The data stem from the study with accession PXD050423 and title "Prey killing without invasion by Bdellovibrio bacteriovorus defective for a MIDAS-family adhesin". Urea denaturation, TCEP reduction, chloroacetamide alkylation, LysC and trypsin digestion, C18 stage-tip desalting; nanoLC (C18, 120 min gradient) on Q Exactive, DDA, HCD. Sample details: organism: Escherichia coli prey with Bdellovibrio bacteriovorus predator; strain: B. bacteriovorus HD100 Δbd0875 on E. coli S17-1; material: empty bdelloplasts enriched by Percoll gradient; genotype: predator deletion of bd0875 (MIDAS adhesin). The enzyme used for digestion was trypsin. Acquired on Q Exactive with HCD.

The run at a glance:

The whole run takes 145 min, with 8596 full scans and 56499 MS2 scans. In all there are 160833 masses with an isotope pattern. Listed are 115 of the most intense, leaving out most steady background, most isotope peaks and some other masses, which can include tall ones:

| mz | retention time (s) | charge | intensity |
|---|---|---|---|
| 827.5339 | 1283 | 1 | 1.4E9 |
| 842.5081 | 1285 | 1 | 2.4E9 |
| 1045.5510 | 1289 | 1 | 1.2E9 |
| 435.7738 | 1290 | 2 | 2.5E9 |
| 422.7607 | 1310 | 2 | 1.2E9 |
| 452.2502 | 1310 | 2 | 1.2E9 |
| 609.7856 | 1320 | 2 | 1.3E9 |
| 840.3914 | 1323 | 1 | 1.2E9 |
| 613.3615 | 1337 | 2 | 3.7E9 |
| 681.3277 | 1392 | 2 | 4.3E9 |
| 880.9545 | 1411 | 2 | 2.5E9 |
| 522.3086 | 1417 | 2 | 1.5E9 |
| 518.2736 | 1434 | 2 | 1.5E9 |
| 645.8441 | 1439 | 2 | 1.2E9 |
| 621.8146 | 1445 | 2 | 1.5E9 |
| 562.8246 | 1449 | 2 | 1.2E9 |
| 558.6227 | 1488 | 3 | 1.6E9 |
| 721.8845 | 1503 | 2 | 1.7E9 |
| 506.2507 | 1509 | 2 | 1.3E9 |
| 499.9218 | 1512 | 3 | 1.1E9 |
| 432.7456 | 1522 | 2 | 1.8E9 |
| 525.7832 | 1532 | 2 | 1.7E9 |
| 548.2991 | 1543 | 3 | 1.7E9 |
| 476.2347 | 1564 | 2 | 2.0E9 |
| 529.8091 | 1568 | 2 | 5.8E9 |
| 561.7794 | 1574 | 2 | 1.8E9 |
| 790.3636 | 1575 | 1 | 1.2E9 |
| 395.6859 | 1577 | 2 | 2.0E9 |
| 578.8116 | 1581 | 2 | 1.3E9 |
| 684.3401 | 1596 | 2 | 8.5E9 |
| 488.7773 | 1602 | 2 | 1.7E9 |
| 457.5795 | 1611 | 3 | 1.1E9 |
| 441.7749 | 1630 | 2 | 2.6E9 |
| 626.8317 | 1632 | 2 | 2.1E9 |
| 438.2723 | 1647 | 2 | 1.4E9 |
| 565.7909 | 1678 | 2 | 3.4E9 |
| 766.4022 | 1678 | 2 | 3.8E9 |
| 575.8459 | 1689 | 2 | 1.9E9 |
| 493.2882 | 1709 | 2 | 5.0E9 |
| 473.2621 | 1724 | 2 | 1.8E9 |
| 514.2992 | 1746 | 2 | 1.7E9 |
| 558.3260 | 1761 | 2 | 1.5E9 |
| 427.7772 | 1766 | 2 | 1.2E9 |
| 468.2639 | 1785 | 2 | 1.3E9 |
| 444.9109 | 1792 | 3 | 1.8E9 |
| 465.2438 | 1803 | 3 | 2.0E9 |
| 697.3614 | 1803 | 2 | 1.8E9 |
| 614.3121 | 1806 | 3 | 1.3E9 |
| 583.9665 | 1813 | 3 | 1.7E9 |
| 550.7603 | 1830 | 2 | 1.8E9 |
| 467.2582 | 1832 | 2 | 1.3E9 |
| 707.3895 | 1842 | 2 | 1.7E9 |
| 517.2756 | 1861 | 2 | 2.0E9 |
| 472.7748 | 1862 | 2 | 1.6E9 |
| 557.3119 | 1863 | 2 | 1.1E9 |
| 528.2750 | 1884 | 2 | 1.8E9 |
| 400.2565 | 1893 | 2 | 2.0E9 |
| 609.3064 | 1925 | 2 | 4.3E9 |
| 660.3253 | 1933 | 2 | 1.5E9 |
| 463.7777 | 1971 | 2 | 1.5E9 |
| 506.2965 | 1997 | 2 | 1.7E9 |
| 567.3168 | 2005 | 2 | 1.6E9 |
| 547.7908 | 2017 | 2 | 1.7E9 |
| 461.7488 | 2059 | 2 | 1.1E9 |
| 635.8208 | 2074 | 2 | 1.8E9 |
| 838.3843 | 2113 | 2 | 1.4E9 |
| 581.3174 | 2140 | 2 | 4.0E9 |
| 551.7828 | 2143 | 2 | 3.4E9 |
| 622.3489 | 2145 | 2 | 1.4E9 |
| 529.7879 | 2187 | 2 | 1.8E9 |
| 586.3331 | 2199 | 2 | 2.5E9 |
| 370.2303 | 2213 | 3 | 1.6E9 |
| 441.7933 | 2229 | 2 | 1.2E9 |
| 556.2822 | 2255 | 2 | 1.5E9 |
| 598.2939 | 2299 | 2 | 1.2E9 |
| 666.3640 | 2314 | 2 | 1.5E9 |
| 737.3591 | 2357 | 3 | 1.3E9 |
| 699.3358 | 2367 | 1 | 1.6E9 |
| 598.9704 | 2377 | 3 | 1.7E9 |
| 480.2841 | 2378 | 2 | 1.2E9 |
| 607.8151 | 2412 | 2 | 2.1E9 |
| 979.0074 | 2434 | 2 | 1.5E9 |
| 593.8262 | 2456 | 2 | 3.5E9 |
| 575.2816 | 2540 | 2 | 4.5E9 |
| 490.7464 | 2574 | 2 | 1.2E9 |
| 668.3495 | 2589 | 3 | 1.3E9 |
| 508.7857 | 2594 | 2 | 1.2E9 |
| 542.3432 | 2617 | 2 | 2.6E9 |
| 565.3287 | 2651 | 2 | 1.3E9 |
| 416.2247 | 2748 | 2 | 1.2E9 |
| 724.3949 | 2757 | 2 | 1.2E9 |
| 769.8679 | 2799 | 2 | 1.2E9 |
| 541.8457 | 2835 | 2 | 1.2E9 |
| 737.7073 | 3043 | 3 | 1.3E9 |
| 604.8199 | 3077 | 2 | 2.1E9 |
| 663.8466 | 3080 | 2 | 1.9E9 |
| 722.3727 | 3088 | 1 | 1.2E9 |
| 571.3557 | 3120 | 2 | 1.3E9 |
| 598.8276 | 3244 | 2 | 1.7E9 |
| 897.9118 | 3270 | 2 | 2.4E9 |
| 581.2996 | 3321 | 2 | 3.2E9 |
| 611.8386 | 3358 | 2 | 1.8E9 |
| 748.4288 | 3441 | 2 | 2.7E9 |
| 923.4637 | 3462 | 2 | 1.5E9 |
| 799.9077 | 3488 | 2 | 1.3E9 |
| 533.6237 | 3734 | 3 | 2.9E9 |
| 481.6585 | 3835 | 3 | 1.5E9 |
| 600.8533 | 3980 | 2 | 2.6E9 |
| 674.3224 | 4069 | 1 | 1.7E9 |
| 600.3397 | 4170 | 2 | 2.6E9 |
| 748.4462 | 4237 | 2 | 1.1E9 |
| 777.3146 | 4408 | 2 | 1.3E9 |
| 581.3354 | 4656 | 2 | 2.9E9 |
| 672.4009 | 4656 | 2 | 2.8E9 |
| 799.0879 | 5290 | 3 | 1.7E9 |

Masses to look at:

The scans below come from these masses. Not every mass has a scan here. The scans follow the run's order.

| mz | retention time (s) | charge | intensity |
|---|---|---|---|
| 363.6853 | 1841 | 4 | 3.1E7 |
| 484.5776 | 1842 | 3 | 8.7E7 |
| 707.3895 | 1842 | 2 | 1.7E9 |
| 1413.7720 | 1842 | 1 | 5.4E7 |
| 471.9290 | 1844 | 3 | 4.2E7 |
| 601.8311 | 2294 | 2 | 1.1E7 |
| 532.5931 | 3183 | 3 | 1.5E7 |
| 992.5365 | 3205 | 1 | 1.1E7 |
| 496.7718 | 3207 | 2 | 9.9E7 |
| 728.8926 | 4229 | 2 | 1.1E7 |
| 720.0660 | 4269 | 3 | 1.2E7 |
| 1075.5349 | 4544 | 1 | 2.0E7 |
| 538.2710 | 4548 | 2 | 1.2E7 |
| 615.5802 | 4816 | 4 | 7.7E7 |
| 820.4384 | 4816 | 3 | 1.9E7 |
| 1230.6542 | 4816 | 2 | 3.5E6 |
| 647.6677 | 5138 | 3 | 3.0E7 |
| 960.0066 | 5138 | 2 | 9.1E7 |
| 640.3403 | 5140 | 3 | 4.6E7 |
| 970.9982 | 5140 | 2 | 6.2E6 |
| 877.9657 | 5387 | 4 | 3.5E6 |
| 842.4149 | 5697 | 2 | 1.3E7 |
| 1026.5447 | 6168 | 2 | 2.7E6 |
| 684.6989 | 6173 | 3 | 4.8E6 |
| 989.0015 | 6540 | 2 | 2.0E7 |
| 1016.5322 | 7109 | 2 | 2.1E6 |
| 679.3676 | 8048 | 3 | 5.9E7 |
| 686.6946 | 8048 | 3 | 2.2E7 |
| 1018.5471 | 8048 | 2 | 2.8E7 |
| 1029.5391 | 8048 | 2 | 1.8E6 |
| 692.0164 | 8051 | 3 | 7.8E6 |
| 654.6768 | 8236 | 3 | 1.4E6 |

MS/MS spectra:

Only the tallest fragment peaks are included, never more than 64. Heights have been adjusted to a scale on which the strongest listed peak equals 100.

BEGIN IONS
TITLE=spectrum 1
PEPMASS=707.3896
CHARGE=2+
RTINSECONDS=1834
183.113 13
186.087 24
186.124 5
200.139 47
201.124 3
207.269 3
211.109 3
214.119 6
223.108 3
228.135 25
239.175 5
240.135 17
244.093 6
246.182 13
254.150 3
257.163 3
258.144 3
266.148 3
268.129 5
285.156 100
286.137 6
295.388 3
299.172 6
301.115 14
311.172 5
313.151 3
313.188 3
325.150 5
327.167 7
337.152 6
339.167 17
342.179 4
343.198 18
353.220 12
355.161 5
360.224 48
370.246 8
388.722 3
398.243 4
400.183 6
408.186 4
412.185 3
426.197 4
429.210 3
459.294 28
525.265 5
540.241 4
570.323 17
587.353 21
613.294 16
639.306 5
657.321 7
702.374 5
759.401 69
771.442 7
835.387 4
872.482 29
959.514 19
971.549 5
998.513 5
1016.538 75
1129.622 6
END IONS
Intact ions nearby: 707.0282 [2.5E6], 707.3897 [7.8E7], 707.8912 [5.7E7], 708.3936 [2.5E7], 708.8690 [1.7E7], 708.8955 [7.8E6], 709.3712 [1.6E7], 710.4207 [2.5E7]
Peaks accounted for: 183.113: int SL-H2O, 186.087: int AN, 186.124: int VN-CO, 200.139: int NL-CO, 201.124: int SL, 214.119: int VN, 228.135: int NL, 240.135: int LGS-H2O, 244.093: int DQ, 246.182: y2, 257.163: a3, 258.144: int LGS, 268.129: b3-NH3, 285.156: b3, 299.172: int ANL, 301.115: int GDQ, 313.188: int VNV, 342.179: int QVN, 343.198: y3-NH3, 360.224: y3, 370.246: a4, 398.243: b4, 400.183: int GDQV, 459.294: y4, 525.265: b6-NH3, 570.323: y5-NH3, 587.353: y5, 702.374: y6, 759.401: y7, 872.482: y8, 959.514: y9, 1016.538: y10, 1129.622: y11
ID: VANLGSLGDQVNVK
Posterior probability: 99%

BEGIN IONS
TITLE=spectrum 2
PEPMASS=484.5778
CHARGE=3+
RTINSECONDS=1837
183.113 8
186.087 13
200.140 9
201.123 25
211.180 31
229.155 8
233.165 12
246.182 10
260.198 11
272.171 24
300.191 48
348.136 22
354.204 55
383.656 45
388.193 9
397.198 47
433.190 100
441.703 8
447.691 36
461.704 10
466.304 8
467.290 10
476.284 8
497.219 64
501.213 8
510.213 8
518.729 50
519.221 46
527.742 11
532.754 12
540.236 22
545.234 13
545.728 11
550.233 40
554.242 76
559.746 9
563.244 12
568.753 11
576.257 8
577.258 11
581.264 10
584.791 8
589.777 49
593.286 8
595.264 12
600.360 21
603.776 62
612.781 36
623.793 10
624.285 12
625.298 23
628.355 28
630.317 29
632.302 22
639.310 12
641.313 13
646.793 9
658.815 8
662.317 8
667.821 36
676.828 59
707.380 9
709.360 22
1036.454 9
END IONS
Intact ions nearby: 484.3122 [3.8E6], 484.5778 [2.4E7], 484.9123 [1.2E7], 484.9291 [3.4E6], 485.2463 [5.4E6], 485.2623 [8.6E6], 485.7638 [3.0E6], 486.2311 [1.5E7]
Peaks accounted for: 229.155: y2-NH3, 246.182: y2, 527.742: y10++, 632.302: y12-H2O++, 641.313: y12++, 667.821: y13-H2O++, 676.828: y13++, 1036.454: y10-H2O
ID: VANLGSLGDQVNVK + a calcium ion in place of two protons (+37.947 Da) (site open)
Posterior probability: 35%

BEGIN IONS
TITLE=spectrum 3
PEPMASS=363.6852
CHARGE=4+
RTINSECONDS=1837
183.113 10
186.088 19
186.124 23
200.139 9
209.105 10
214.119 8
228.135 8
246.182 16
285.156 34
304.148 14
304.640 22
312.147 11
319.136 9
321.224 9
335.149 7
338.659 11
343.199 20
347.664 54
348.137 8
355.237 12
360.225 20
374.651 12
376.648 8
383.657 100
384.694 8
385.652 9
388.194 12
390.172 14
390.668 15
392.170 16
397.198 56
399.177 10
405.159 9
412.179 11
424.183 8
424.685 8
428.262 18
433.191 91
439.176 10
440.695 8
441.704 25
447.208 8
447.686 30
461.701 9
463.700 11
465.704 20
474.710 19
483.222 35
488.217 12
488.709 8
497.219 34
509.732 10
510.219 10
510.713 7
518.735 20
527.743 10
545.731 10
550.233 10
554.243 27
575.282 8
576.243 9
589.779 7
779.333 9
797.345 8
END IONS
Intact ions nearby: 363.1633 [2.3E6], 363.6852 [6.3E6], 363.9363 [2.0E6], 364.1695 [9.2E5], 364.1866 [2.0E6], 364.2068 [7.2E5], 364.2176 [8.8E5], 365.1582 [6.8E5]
Peaks accounted for: 246.182: y2, 285.156: b3, 343.199: y3-NH3, 360.225: y3, 390.172: y7-H2O++, 390.668: y7-NH3++, 399.177: y7++, 447.208: y8-NH3++, 527.743: y10++, 575.282: y11-H2O++, 779.333: y7-H2O, 797.345: y7
ID: VANLGSLGDQVNVK and a calcium ion in place of two protons (+37.947 Da), position not fixed by the fragments
Posterior probability: 40%

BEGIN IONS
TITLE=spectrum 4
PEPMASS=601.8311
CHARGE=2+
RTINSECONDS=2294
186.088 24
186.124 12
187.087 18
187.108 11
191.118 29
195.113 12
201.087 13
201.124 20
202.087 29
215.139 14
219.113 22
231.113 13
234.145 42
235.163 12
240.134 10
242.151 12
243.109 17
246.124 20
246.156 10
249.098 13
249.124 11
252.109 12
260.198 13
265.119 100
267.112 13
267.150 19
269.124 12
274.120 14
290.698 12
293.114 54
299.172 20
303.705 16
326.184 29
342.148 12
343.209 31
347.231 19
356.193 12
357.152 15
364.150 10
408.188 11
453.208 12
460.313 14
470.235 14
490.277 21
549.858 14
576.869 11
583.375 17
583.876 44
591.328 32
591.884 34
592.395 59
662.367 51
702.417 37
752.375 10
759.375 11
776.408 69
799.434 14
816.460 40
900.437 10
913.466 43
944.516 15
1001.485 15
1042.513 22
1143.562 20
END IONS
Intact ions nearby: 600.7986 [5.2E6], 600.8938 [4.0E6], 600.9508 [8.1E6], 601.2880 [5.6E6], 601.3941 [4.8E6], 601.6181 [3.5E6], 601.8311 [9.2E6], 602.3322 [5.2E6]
Peaks accounted for: 201.124: b2, 234.145: y2, 347.231: y3, 460.313: y4, 702.417: y7, 799.434: y8-NH3, 816.460: y8
ID: LSWNGGQLISK
Posterior probability: 90%

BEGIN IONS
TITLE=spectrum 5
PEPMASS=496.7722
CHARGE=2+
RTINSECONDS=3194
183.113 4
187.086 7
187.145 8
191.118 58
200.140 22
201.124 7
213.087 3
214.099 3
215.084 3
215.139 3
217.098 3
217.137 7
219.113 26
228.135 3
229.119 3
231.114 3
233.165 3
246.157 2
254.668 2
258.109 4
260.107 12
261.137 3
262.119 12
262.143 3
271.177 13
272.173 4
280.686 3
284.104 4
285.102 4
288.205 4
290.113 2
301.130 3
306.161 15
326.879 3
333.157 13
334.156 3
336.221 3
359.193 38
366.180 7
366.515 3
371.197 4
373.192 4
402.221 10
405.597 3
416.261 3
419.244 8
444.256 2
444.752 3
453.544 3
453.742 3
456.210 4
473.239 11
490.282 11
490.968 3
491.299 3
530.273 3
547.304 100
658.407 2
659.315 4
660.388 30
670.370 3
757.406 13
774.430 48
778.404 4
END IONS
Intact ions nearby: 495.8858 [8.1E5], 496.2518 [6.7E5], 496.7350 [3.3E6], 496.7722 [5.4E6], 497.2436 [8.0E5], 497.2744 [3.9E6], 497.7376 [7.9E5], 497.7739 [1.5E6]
Peaks accounted for: 191.118: a2, 200.140: int NI-CO, 219.113: b2, 228.135: int NI, 260.107: int GAM, 262.119: int FN, 271.177: y2-NH3, 288.205: y2, 333.157: b3, 373.192: int IGAM, 402.221: y3-NH3, 419.244: y3, 490.282: y4, 530.273: y5-NH3, 547.304: y5, 660.388: y6, 757.406: y7-NH3, 774.430: y7
ID: AFNIGAMIR
Posterior probability: 99%

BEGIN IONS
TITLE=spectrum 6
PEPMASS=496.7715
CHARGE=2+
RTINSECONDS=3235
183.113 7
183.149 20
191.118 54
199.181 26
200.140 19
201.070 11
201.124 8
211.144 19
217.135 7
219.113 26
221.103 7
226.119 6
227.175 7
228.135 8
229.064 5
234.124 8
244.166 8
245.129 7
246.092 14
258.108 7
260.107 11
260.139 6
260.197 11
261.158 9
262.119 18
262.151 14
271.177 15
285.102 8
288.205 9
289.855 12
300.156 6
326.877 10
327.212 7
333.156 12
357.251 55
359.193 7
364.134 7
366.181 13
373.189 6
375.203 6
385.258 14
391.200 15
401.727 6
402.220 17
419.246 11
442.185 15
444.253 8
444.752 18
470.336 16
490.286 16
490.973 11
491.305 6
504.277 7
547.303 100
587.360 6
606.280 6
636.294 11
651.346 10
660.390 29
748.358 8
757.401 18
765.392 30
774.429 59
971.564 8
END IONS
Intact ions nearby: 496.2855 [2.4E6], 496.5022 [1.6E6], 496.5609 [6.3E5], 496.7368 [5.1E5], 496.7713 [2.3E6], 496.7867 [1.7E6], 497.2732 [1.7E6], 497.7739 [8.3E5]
The same precursor as scan 5. Shared peaks include scan 5's b2, b3, y2, y3, y4, y5, y6 and y7.
Peaks accounted for: 191.118: a2, 219.113: b2, 260.107: int GAM, 271.177: y2-NH3, 288.205: y2, 333.156: b3, 373.189: int IGAM, 375.203: int FNI, 402.220: y3-NH3, 419.246: y3, 490.286: y4, 547.303: y5, 660.390: y6, 757.401: y7-NH3, 774.429: y7
ID: AFNIGAMIR
Posterior probability: 99%

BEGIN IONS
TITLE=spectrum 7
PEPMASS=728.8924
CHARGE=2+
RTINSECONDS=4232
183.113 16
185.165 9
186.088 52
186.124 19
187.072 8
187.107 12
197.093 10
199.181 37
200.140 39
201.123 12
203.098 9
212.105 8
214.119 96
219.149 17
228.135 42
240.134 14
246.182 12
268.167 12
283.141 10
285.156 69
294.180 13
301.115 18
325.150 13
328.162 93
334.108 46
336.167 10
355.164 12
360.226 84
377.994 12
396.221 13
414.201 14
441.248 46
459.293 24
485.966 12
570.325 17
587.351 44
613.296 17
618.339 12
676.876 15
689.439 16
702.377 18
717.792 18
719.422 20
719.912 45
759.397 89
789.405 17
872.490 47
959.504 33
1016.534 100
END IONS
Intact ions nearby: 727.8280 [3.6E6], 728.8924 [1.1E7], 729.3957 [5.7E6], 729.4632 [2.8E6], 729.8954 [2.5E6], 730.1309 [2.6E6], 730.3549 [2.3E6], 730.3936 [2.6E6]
Compared with scan 1, this peptide measures about 43.01 Da heavier. Shared peaks include scan 1's y3, y4, y5, y6, y7, y8, y9 and y10. Shifted by that mass: scan 1's b3 to 328.162, b4 to 441.248.
Peaks accounted for: 183.113: int SL-H2O, 186.088: int AN, 186.124: a2, 200.140: int NL-CO, 201.123: int SL, 214.119: b2, 228.135: int NL, 246.182: y2, 285.156: int NLG, 301.115: int GDQ, 328.162: b3, 360.226: y3, 414.201: int LGDQ, 441.248: b4, 459.293: y4, 570.325: y5-NH3, 587.351: y5, 702.377: y6, 759.397: y7, 872.490: y8, 959.504: y9, 1016.534: y10
ID: (carb)-VANLGSLGDQVNVK
Posterior probability: 90%

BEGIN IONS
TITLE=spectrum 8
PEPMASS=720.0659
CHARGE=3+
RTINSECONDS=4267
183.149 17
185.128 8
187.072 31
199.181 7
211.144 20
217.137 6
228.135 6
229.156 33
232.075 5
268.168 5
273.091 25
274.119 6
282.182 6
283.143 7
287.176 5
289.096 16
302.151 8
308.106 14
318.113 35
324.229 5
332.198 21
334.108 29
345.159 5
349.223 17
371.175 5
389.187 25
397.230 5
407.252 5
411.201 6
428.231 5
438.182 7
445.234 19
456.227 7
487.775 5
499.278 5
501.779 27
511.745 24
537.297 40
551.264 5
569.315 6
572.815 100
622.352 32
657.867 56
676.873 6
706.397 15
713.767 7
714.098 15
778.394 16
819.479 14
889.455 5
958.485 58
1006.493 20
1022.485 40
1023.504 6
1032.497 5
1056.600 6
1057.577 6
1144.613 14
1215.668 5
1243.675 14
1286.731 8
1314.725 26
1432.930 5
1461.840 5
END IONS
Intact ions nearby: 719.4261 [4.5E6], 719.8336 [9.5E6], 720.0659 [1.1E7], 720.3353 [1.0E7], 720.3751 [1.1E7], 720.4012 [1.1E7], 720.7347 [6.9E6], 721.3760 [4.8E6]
Peaks accounted for: 268.168: int VAP, 282.182: int APL, 289.096: int C(cam)AG, 324.229: int PLL, 345.159: int LC(cam)A, 407.252: b3, 445.234: b7++, 501.779: b8++, 537.297: b9++, 572.815: b10++, 622.352: b11++, 657.867: b12++, 706.397: b13++, 819.479: b15++, 889.455: b7, 1144.613: b10, 1243.675: b11, 1286.731: a12, 1314.725: b12
ID: IRHPQEQLAAVAPLLC(cam)AGIT
Posterior probability: 90%

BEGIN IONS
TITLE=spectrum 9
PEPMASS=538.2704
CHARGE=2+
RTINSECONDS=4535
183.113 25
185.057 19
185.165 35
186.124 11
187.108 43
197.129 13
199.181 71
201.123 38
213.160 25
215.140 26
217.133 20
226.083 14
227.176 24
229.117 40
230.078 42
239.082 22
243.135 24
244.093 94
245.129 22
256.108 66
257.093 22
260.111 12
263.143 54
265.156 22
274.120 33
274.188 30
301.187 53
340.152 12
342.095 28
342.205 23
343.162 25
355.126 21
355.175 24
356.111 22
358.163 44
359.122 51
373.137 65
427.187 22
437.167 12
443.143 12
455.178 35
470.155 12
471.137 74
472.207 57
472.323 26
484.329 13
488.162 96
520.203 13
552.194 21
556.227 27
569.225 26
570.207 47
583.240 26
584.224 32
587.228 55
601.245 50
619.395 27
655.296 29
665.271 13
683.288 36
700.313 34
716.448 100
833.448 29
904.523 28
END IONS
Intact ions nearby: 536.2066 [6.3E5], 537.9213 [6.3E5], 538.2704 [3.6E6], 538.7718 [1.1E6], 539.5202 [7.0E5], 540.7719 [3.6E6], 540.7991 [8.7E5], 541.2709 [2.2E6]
Peaks accounted for: 201.123: a2, 229.117: b2, 245.129: y2-H2O, 263.143: y2, 343.162: b3, 455.178: b4-NH3, 472.207: b4, 583.240: b5-H2O, 584.224: b5-NH3, 601.245: b5, 683.288: b6-NH3, 700.313: b6
ID: IDNEEVLIM
Posterior probability: 99%

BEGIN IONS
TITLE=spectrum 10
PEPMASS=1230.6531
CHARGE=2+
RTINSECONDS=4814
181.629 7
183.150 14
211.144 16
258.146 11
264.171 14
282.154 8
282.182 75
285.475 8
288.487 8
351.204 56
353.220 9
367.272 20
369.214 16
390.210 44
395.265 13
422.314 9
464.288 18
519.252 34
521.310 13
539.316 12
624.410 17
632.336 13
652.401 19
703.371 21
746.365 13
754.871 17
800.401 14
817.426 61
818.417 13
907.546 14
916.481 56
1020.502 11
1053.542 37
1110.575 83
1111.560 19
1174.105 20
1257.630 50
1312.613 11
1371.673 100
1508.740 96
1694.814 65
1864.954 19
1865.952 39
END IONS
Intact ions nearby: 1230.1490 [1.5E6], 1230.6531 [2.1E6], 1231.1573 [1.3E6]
Peaks accounted for: 183.150: a2, 211.144: b2, 258.146: int SLG, 264.171: b3-H2O, 282.182: b3, 367.272: a4, 369.214: int PALS, 390.210: y3, 395.265: b4, 464.288: b5-H2O, 519.252: y4, 539.316: int PALSLG, 624.410: a7, 632.336: y5, 652.401: b7, 703.371: y6, 746.365: y13-NH3++, 754.871: y13++, 817.426: y7, 916.481: y8, 1053.542: y9, 1110.575: y10, 1257.630: y11, 1371.673: y12, 1508.740: y13, 1694.814: y14
ID: LPALSLGLWHNFGHVNALESQR selected as M+1
Posterior probability: 98%

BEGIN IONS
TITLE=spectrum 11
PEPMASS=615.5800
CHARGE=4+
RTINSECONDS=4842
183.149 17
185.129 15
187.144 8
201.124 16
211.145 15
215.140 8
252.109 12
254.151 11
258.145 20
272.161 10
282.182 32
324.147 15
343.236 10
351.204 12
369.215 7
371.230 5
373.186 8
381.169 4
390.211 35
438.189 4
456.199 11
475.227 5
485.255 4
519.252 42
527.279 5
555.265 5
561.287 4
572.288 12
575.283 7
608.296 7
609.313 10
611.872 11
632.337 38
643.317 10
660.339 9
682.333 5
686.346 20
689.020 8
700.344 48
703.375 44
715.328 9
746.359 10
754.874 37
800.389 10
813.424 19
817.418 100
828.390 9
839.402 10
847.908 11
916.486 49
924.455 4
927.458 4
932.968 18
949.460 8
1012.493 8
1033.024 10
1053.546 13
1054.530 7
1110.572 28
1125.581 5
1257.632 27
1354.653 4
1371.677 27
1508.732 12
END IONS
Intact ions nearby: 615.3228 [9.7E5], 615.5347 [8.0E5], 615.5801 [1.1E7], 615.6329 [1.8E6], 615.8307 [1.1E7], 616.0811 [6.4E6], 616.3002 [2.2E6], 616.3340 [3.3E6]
Peaks accounted for: 183.149: a2, 185.129: int AL, 201.124: int LS, 211.145: b2, 252.109: int HN, 254.151: int ALS-H2O, 258.145: int SLG, 272.161: int ALS, 282.182: b3, 324.147: int WH, 369.215: int PALS, 371.230: int LSLG, 373.186: y3-NH3, 390.211: y3, 438.189: int WHN, 456.199: int HNFG, 519.252: y4, 527.279: y9++, 632.337: y5, 686.346: y12++, 689.020: y18+++, 703.375: y6, 746.359: y13-NH3++, 754.874: y13++, 800.389: y7-NH3, 817.418: y7, 839.402: y14-NH3++, 847.908: y14++, 916.486: y8, 924.455: y16-NH3++, 932.968: y16++, 1033.024: y18++, 1053.546: y9, 1110.572: y10, 1257.632: y11, 1354.653: y12-NH3, 1371.677: y12, 1508.732: y13
ID: LPALSLGLWHNFGHVNALESQR
Posterior probability: 99%

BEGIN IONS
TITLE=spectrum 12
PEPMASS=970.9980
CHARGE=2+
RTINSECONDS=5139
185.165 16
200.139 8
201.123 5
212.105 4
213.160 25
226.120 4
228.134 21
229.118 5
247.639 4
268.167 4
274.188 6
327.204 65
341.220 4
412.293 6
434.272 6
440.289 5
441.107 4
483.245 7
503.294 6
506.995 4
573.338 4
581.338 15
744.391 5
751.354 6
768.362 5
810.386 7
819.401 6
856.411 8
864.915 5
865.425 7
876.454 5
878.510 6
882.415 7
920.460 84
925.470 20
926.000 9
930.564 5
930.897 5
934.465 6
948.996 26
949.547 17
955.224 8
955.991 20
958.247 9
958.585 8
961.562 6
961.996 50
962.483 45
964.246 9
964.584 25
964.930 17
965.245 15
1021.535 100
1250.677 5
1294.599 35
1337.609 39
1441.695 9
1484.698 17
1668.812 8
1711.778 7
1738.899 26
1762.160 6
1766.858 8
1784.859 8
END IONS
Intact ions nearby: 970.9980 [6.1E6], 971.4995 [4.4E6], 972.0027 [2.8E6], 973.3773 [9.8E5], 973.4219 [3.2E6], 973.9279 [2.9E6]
Peaks accounted for: 185.165: a2, 200.139: int LN-CO, 201.123: int SI, 213.160: b2, 228.134: int LN, 274.188: y2, 327.204: b3, 341.220: int LNI, 412.293: a4, 440.289: b4, 503.294: y5, 744.391: y7-H2O, 751.354: y14++, 819.401: y8, 856.411: y16-NH3++, 864.915: y16++, 920.460: y9, 961.996: p-H2O++, 962.483: p-NH3++, 1021.535: b9, 1337.609: y13-NH3, 1484.698: y14-NH3, 1711.778: y16-NH3, 1766.858: b17
ID: VLNIFPSIDTGVC(cam)AASVR with a sodium ion in place of a proton (+21.982 Da) (unlocalised)
Posterior probability: 40%

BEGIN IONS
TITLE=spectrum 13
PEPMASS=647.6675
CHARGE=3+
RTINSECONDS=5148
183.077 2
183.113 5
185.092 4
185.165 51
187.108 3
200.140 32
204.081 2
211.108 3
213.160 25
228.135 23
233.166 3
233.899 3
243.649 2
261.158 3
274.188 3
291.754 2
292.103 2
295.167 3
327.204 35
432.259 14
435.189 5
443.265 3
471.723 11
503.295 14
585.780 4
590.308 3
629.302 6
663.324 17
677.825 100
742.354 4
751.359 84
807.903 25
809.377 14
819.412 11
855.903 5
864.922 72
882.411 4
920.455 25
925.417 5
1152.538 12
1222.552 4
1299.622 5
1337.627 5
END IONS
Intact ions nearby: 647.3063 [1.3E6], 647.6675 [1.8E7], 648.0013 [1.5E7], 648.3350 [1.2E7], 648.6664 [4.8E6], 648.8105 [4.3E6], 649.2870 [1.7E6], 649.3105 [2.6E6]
Peaks accounted for: 185.092: int PS, 185.165: a2, 187.108: int SV, 200.140: int LN-CO, 213.160: b2, 228.135: int LN, 233.166: int IF-CO, 261.158: int IF, 274.188: y2, 327.204: b3, 432.259: y4, 435.189: int PSID(na), 503.295: y5, 585.780: y11++, 629.302: y12++, 663.324: y6, 677.825: y13++, 742.354: y14-H2O++, 751.359: y14++, 807.903: y15++, 819.412: y8, 864.922: y16++, 920.455: y9, 1152.538: y11-H2O, 1337.627: y13-NH3
ID: VLNIFPSIDTGVC(cam)AASVR and a sodium ion in place of a proton (+21.982 Da), position not fixed by the fragments
Posterior probability: 90%

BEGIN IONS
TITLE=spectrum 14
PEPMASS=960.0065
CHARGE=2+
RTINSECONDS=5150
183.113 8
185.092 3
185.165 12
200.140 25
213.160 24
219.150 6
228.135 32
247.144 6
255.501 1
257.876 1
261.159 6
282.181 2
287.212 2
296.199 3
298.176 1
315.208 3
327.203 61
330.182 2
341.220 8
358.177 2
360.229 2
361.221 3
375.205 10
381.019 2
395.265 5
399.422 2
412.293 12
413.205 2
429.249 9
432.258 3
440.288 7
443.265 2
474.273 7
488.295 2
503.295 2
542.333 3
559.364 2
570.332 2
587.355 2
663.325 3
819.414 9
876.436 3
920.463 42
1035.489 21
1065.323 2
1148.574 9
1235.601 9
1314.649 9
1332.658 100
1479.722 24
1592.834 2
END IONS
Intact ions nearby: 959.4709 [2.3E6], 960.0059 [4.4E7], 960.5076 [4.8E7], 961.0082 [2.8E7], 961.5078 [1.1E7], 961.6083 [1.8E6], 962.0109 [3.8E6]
Compared with scan 13, this peptide measures about 21.98 Da lighter. Shared peaks include that scan's b2, b3, y4, y5, y6, y8 and y9.
Peaks accounted for: 185.092: int PS, 185.165: a2, 200.140: int LN-CO, 213.160: b2, 228.135: int LN, 261.159: int IF, 298.176: int PSI, 327.203: b3, 341.220: int LNI, 361.221: y3, 375.205: int NIF, 412.293: a4, 413.205: int PSID, 432.258: y4, 440.288: b4, 503.295: y5, 559.364: a5, 570.332: b5-NH3, 587.355: b5, 663.325: y6, 819.414: y8, 920.463: y9, 1035.489: y10, 1148.574: y11, 1235.601: y12, 1314.649: y13-H2O, 1332.658: y13, 1479.722: y14
ID: VLNIFPSIDTGVC(cam)AASVR
Posterior probability: 99%

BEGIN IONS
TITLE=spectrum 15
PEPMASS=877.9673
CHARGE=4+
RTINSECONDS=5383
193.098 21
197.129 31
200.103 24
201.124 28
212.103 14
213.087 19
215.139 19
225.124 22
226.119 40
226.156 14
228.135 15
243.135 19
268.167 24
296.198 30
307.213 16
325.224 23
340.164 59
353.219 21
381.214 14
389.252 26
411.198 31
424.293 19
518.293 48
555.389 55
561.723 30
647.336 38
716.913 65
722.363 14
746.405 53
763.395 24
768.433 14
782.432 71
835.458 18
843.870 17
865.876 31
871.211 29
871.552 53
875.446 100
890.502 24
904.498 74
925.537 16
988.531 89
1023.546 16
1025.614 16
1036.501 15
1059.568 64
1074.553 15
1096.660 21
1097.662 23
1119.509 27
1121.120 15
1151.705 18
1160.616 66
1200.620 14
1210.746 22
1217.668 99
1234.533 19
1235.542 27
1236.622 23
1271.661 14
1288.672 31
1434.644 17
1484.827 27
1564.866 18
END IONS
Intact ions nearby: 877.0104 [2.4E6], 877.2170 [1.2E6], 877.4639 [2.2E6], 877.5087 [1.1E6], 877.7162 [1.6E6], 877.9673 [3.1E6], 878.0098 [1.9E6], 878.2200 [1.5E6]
Peaks accounted for: 197.129: int PV, 200.103: int AQ, 201.124: int IS, 215.139: int TI, 225.124: int LE-H2O, 226.119: int PQ, 226.156: b2, 243.135: int LE, 296.198: b6-NH3++, 307.213: b3-H2O, 325.224: b3, 340.164: int PQN, 389.252: y3, 411.198: int PQNA, 424.293: b4, 518.293: y4, 647.336: y5, 716.913: b14++, 746.405: y6, 782.432: b15++, 875.446: y7, 904.498: b17++, 925.537: b9, 988.531: y8, 1059.568: y9, 1151.705: b11, 1160.616: y10, 1288.672: y11
ID: KPVVALESTIISHGMPFPQNAQTAIEVEETIR selected as M+3
Posterior probability: 80%
Other contenders: KPVVALESTIISHGMPFPQN(deam)AQTAIEVEETIR selected as M+2 (15%)

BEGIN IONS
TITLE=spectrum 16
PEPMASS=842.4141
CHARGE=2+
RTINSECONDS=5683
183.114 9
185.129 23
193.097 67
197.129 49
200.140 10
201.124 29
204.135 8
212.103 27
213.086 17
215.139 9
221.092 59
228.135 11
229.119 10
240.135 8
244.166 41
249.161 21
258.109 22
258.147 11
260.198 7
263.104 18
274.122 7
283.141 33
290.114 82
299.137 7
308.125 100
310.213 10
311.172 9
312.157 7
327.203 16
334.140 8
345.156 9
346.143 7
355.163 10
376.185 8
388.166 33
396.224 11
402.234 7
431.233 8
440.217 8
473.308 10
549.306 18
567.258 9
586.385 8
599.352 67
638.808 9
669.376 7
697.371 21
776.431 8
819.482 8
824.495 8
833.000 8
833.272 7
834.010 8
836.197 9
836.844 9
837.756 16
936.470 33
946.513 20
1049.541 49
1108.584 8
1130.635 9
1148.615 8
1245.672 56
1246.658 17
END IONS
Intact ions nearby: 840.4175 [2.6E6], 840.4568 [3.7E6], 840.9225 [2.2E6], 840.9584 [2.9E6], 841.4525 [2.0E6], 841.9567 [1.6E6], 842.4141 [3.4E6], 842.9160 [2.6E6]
Peaks accounted for: 193.097: a2, 197.129: int PV, 200.140: int NL-CO, 221.092: b2, 228.135: int NL, 244.166: y2, 274.122: int LC(cam), 290.114: b3-H2O, 308.125: b3, 310.213: int PVL, 327.203: y3-H2O, 388.166: int LC(cam)N, 402.234: y4, 549.306: y5, 697.371: int PVLC(cam)NL, 776.431: y7, 936.470: y8, 1049.541: y9, 1148.615: y10, 1245.672: y11
ID: GYSMPVLC(cam)NLFGTPK
Posterior probability: 99%

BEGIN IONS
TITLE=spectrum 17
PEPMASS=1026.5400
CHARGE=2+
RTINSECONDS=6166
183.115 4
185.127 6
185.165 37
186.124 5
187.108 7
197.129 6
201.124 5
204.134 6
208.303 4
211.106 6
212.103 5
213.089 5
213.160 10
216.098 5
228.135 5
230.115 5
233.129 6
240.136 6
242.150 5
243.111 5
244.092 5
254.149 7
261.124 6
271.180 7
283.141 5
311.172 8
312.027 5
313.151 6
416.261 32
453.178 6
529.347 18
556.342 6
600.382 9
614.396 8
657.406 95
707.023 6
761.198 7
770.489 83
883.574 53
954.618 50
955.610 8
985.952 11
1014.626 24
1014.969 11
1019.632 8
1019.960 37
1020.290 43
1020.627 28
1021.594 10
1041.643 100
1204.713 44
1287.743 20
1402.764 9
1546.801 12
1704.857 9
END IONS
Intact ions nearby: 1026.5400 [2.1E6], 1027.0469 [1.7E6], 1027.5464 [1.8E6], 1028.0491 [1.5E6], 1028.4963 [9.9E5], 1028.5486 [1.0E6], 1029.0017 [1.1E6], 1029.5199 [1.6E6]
Peaks accounted for: 185.127: int IA, 185.165: a2, 212.103: int AGT-H2O, 213.160: b2, 216.098: int GTG, 230.115: int AGT, 242.150: int IAG, 271.180: y2-NH3, 416.261: y4, 529.347: y5, 600.382: y6, 657.406: y7, 770.489: y8, 883.574: y9, 954.618: y10, 1041.643: y11, 1204.713: y12, 1287.743: y13-CH4SO, 1402.764: y14-CH4SO
ID: VIAGTGSDM(ox)YSAIIGAIGALR
Posterior probability: 99%

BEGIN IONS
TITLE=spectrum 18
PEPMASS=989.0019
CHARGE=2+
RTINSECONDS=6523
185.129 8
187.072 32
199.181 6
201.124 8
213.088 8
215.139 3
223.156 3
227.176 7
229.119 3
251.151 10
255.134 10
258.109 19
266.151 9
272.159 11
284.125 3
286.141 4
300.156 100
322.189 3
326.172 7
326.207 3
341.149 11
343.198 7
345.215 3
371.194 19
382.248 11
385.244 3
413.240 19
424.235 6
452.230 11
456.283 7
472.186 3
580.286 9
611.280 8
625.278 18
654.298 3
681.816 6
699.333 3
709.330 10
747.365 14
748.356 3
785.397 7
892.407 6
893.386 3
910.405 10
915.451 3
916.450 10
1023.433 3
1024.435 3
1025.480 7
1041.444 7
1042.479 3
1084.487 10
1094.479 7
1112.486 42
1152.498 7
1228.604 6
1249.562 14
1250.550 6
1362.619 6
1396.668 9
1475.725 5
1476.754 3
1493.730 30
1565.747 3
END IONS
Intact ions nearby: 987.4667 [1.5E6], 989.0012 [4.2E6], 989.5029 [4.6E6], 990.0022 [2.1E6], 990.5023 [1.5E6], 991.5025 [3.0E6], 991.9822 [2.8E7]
Peaks accounted for: 187.072: b2, 227.176: y2-H2O, 266.151: int APP, 272.159: a3, 300.156: b3, 322.189: int AHL, 382.248: y3, 385.244: a4, 413.240: b4, 452.230: int PPAW, 580.286: int PPAWQ, 709.330: int PPAWQE, 747.365: y14++, 785.397: y8, 1025.480: y10-NH3, 1396.668: y13, 1475.725: y14-H2O, 1493.730: y14
ID: DALLAPPAWQEGGSMAHLL
Posterior probability: 90%

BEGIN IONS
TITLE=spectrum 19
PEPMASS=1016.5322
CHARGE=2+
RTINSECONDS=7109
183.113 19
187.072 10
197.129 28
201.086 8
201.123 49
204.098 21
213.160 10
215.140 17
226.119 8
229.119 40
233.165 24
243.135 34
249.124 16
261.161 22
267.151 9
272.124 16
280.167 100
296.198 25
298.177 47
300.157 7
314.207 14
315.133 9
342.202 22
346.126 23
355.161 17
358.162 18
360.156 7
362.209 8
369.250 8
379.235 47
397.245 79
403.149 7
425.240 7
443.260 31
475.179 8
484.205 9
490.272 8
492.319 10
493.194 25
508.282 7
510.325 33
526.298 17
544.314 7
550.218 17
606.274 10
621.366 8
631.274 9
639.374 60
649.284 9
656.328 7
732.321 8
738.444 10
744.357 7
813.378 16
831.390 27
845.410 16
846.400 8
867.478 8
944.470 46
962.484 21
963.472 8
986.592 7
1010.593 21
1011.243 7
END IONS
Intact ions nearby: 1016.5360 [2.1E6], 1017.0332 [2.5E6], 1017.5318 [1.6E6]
Peaks accounted for: 187.072: y2-NH3, 204.098: y2, 233.165: a2, 261.161: b2, 315.133: y3-H2O, 362.209: b3, 606.274: b5, 656.328: y6-H2O, 744.357: b7-H2O, 831.390: b8-H2O, 944.470: b9-H2O, 962.484: b9
ID: IFTEDGVSIPVTVIEVEAN
Posterior probability: 75%

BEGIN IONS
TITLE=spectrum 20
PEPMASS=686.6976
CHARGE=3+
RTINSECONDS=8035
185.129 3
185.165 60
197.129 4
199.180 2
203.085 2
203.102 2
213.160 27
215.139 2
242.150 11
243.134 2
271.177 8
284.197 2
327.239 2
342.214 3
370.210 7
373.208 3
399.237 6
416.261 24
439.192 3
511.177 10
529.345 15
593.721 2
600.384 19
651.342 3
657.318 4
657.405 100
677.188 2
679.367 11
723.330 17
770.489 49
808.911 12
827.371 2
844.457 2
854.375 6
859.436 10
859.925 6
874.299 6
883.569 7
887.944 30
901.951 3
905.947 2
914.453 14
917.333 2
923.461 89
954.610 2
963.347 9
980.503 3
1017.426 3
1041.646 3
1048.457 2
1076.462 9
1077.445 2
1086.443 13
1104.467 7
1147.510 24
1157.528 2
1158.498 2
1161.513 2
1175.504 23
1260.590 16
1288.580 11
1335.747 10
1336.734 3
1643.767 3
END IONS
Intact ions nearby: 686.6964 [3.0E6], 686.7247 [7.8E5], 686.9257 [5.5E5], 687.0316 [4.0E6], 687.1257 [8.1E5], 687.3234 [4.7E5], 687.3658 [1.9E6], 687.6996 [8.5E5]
Relative to scan 17, the neutral mass is about 6.01 Da heavier. The peaks in common include that scan's y4, y5, y6, y7, y8, y9, y10 and y11.
Peaks accounted for: 185.129: int IA, 185.165: a2, 213.160: b2, 242.150: int IAG, 271.177: y2-NH3, 284.197: b3, 342.214: y3-NH3, 399.237: y4-NH3, 416.261: y4, 529.345: y5, 600.384: y6, 657.405: y7, 723.330: b8, 770.489: y8, 808.911: y16++, 854.375: b9, 859.436: y17++, 883.569: y9, 887.944: y18++, 914.453: y19-H2O++, 923.461: y19++, 954.610: y10, 1017.426: b10, 1041.646: y11, 1104.467: b11, 1147.510: a12, 1175.504: b12, 1260.590: a13, 1288.580: b13, 1335.747: y13
ID: VIAGTGSDMYSAIIGAIGALR + a sodium ion in place of a proton (+21.982 Da) (site open)
Posterior probability: 90%

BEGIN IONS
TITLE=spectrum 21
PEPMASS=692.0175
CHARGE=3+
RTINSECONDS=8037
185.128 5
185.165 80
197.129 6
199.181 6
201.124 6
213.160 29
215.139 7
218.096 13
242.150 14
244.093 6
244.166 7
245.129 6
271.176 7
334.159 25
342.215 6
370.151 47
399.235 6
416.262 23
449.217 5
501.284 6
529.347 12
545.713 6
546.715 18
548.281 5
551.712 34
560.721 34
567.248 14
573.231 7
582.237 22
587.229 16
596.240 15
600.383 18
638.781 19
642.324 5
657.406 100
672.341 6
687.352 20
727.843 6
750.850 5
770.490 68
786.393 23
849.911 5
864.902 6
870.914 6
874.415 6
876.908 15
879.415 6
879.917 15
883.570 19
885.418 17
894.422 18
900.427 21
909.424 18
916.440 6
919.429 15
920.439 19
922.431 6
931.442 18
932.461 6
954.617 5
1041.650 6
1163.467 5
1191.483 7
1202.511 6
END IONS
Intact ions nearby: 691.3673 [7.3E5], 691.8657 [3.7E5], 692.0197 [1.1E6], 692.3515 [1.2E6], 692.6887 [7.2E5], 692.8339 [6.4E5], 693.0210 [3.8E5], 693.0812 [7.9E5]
Peaks accounted for: 185.128: int IA, 185.165: a2, 213.160: b2, 242.150: int IAG, 271.176: y2-NH3, 342.215: y3-NH3, 399.235: y4-NH3, 416.262: y4, 529.347: y5, 600.383: y6, 657.406: y7, 770.490: y8, 883.570: y9, 922.431: y19-H2O++, 931.442: y19++, 954.617: y10, 1041.650: y11, 1163.467: a12, 1191.483: b12
ID: VIAGTGSDMYSAIIGAIGALR with a calcium ion in place of two protons (+37.947 Da); the site is not settled
Posterior probability: 40%

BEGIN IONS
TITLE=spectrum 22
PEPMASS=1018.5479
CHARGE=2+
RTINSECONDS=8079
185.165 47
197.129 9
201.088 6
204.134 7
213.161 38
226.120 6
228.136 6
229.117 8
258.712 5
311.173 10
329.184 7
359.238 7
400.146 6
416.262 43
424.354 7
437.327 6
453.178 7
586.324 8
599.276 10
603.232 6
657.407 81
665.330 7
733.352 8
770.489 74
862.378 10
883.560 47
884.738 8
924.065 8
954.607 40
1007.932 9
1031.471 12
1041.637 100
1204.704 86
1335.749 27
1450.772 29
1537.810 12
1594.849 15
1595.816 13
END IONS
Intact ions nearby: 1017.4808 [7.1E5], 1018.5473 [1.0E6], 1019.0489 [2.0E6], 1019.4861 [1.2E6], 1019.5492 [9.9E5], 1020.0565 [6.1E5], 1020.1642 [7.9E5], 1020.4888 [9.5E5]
Relative to scan 17, this peptide measures about 15.98 Da lighter. Recurring here: scan 17's b2, y4, y7, y8, y9, y10, y11 and y12.
Peaks accounted for: 185.165: a2, 213.161: b2, 359.238: y3, 416.262: y4, 453.178: int MYSA, 586.324: b7, 657.407: y7, 770.489: y8, 883.560: y9, 954.607: y10, 1041.637: y11, 1204.704: y12, 1335.749: y13, 1450.772: y14, 1537.810: y15, 1594.849: y16
ID: VIAGTGSDMYSAIIGAIGALR
Posterior probability: 99%

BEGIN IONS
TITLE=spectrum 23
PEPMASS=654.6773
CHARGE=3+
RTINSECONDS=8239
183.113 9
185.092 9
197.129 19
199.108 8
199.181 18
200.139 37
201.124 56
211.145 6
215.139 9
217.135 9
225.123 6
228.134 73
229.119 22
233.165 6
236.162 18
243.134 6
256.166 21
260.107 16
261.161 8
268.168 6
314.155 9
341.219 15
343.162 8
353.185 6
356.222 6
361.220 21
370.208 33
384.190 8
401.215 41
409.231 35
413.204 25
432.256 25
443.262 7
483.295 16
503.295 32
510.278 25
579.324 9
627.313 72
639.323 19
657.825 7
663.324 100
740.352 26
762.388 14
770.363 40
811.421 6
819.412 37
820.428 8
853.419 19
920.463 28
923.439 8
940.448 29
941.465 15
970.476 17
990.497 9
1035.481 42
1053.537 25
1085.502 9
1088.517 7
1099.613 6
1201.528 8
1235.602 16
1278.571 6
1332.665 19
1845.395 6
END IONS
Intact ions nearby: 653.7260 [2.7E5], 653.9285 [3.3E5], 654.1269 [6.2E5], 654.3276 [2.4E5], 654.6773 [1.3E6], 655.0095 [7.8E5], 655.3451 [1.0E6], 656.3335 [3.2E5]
Compared with scan 14, the neutral mass is about 43.01 Da heavier. Shared peaks include scan 14's y4, y5, y6, y8, y9, y10, y12 and y13. Shifted by that mass: that scan's b2 to 256.166, b3 to 370.208, b4 to 483.295.
Peaks accounted for: 256.166: b2, 341.219: int LNI, 353.185: b3-NH3, 361.220: y3, 370.208: b3, 413.204: int PSID, 432.256: y4, 483.295: b4, 503.295: y5, 657.825: y13-H2O++, 663.324: y6, 762.388: y7, 819.412: y8, 920.463: y9, 1035.481: y10, 1235.602: y12, 1332.665: y13
ID: (carb)-VLNIFPSIDTGVC(cam)AASVR
Posterior probability: 80%

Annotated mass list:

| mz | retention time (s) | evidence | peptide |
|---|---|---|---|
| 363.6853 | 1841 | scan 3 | VANLGSLGDQVNVK with a calcium ion in place of two protons (+37.947 Da); the site is not settled (only a guess) |
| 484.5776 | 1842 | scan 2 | VANLGSLGDQVNVK with a calcium ion in place of two protons (+37.947 Da) (unlocalised) (only a guess) |
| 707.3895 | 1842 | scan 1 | VANLGSLGDQVNVK |
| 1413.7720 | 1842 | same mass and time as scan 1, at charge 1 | VANLGSLGDQVNVK |
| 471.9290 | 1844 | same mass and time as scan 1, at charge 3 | VANLGSLGDQVNVK |
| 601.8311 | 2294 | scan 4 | LSWNGGQLISK |
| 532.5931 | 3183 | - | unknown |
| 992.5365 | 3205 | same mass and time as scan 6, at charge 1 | AFNIGAMIR |
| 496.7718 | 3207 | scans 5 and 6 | AFNIGAMIR |
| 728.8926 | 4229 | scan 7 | (carb)-VANLGSLGDQVNVK |
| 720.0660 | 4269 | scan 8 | IRHPQEQLAAVAPLLC(cam)AGIT |
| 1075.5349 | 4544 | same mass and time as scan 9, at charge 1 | IDNEEVLIM |
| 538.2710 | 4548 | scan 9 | IDNEEVLIM |
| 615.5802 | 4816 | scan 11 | LPALSLGLWHNFGHVNALESQR |
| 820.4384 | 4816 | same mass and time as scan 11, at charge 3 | LPALSLGLWHNFGHVNALESQR |
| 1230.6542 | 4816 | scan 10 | LPALSLGLWHNFGHVNALESQR selected as M+1 |
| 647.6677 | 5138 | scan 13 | VLNIFPSIDTGVC(cam)AASVR with a sodium ion in place of a proton (+21.982 Da); the site is not settled |
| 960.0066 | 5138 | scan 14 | VLNIFPSIDTGVC(cam)AASVR |
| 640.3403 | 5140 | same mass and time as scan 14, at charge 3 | VLNIFPSIDTGVC(cam)AASVR |
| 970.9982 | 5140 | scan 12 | VLNIFPSIDTGVC(cam)AASVR, carrying a sodium ion in place of a proton (+21.982 Da) at an undetermined site (only a guess) |
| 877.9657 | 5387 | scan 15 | KPVVALESTIISHGMPFPQNAQTAIEVEETIR selected as M+3 (uncertain) |
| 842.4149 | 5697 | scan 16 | GYSMPVLC(cam)NLFGTPK |
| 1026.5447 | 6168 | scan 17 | VIAGTGSDM(ox)YSAIIGAIGALR |
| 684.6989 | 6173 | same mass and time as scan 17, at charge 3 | VIAGTGSDM(ox)YSAIIGAIGALR |
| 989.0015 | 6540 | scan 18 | DALLAPPAWQEGGSMAHLL |
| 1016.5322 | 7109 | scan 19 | IFTEDGVSIPVTVIEVEAN (uncertain) |
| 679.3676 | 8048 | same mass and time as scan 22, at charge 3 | VIAGTGSDMYSAIIGAIGALR |
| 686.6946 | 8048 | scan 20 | VIAGTGSDMYSAIIGAIGALR with a sodium ion in place of a proton (+21.982 Da) (unlocalised) |
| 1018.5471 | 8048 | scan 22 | VIAGTGSDMYSAIIGAIGALR |
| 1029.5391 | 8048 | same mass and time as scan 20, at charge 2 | VIAGTGSDMYSAIIGAIGALR, carrying a sodium ion in place of a proton (+21.982 Da) at an undetermined site |
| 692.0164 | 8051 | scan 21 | VIAGTGSDMYSAIIGAIGALR plus a calcium ion in place of two protons (+37.947 Da), site not determined (only a guess) |
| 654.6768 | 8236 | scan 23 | (carb)-VLNIFPSIDTGVC(cam)AASVR (uncertain) |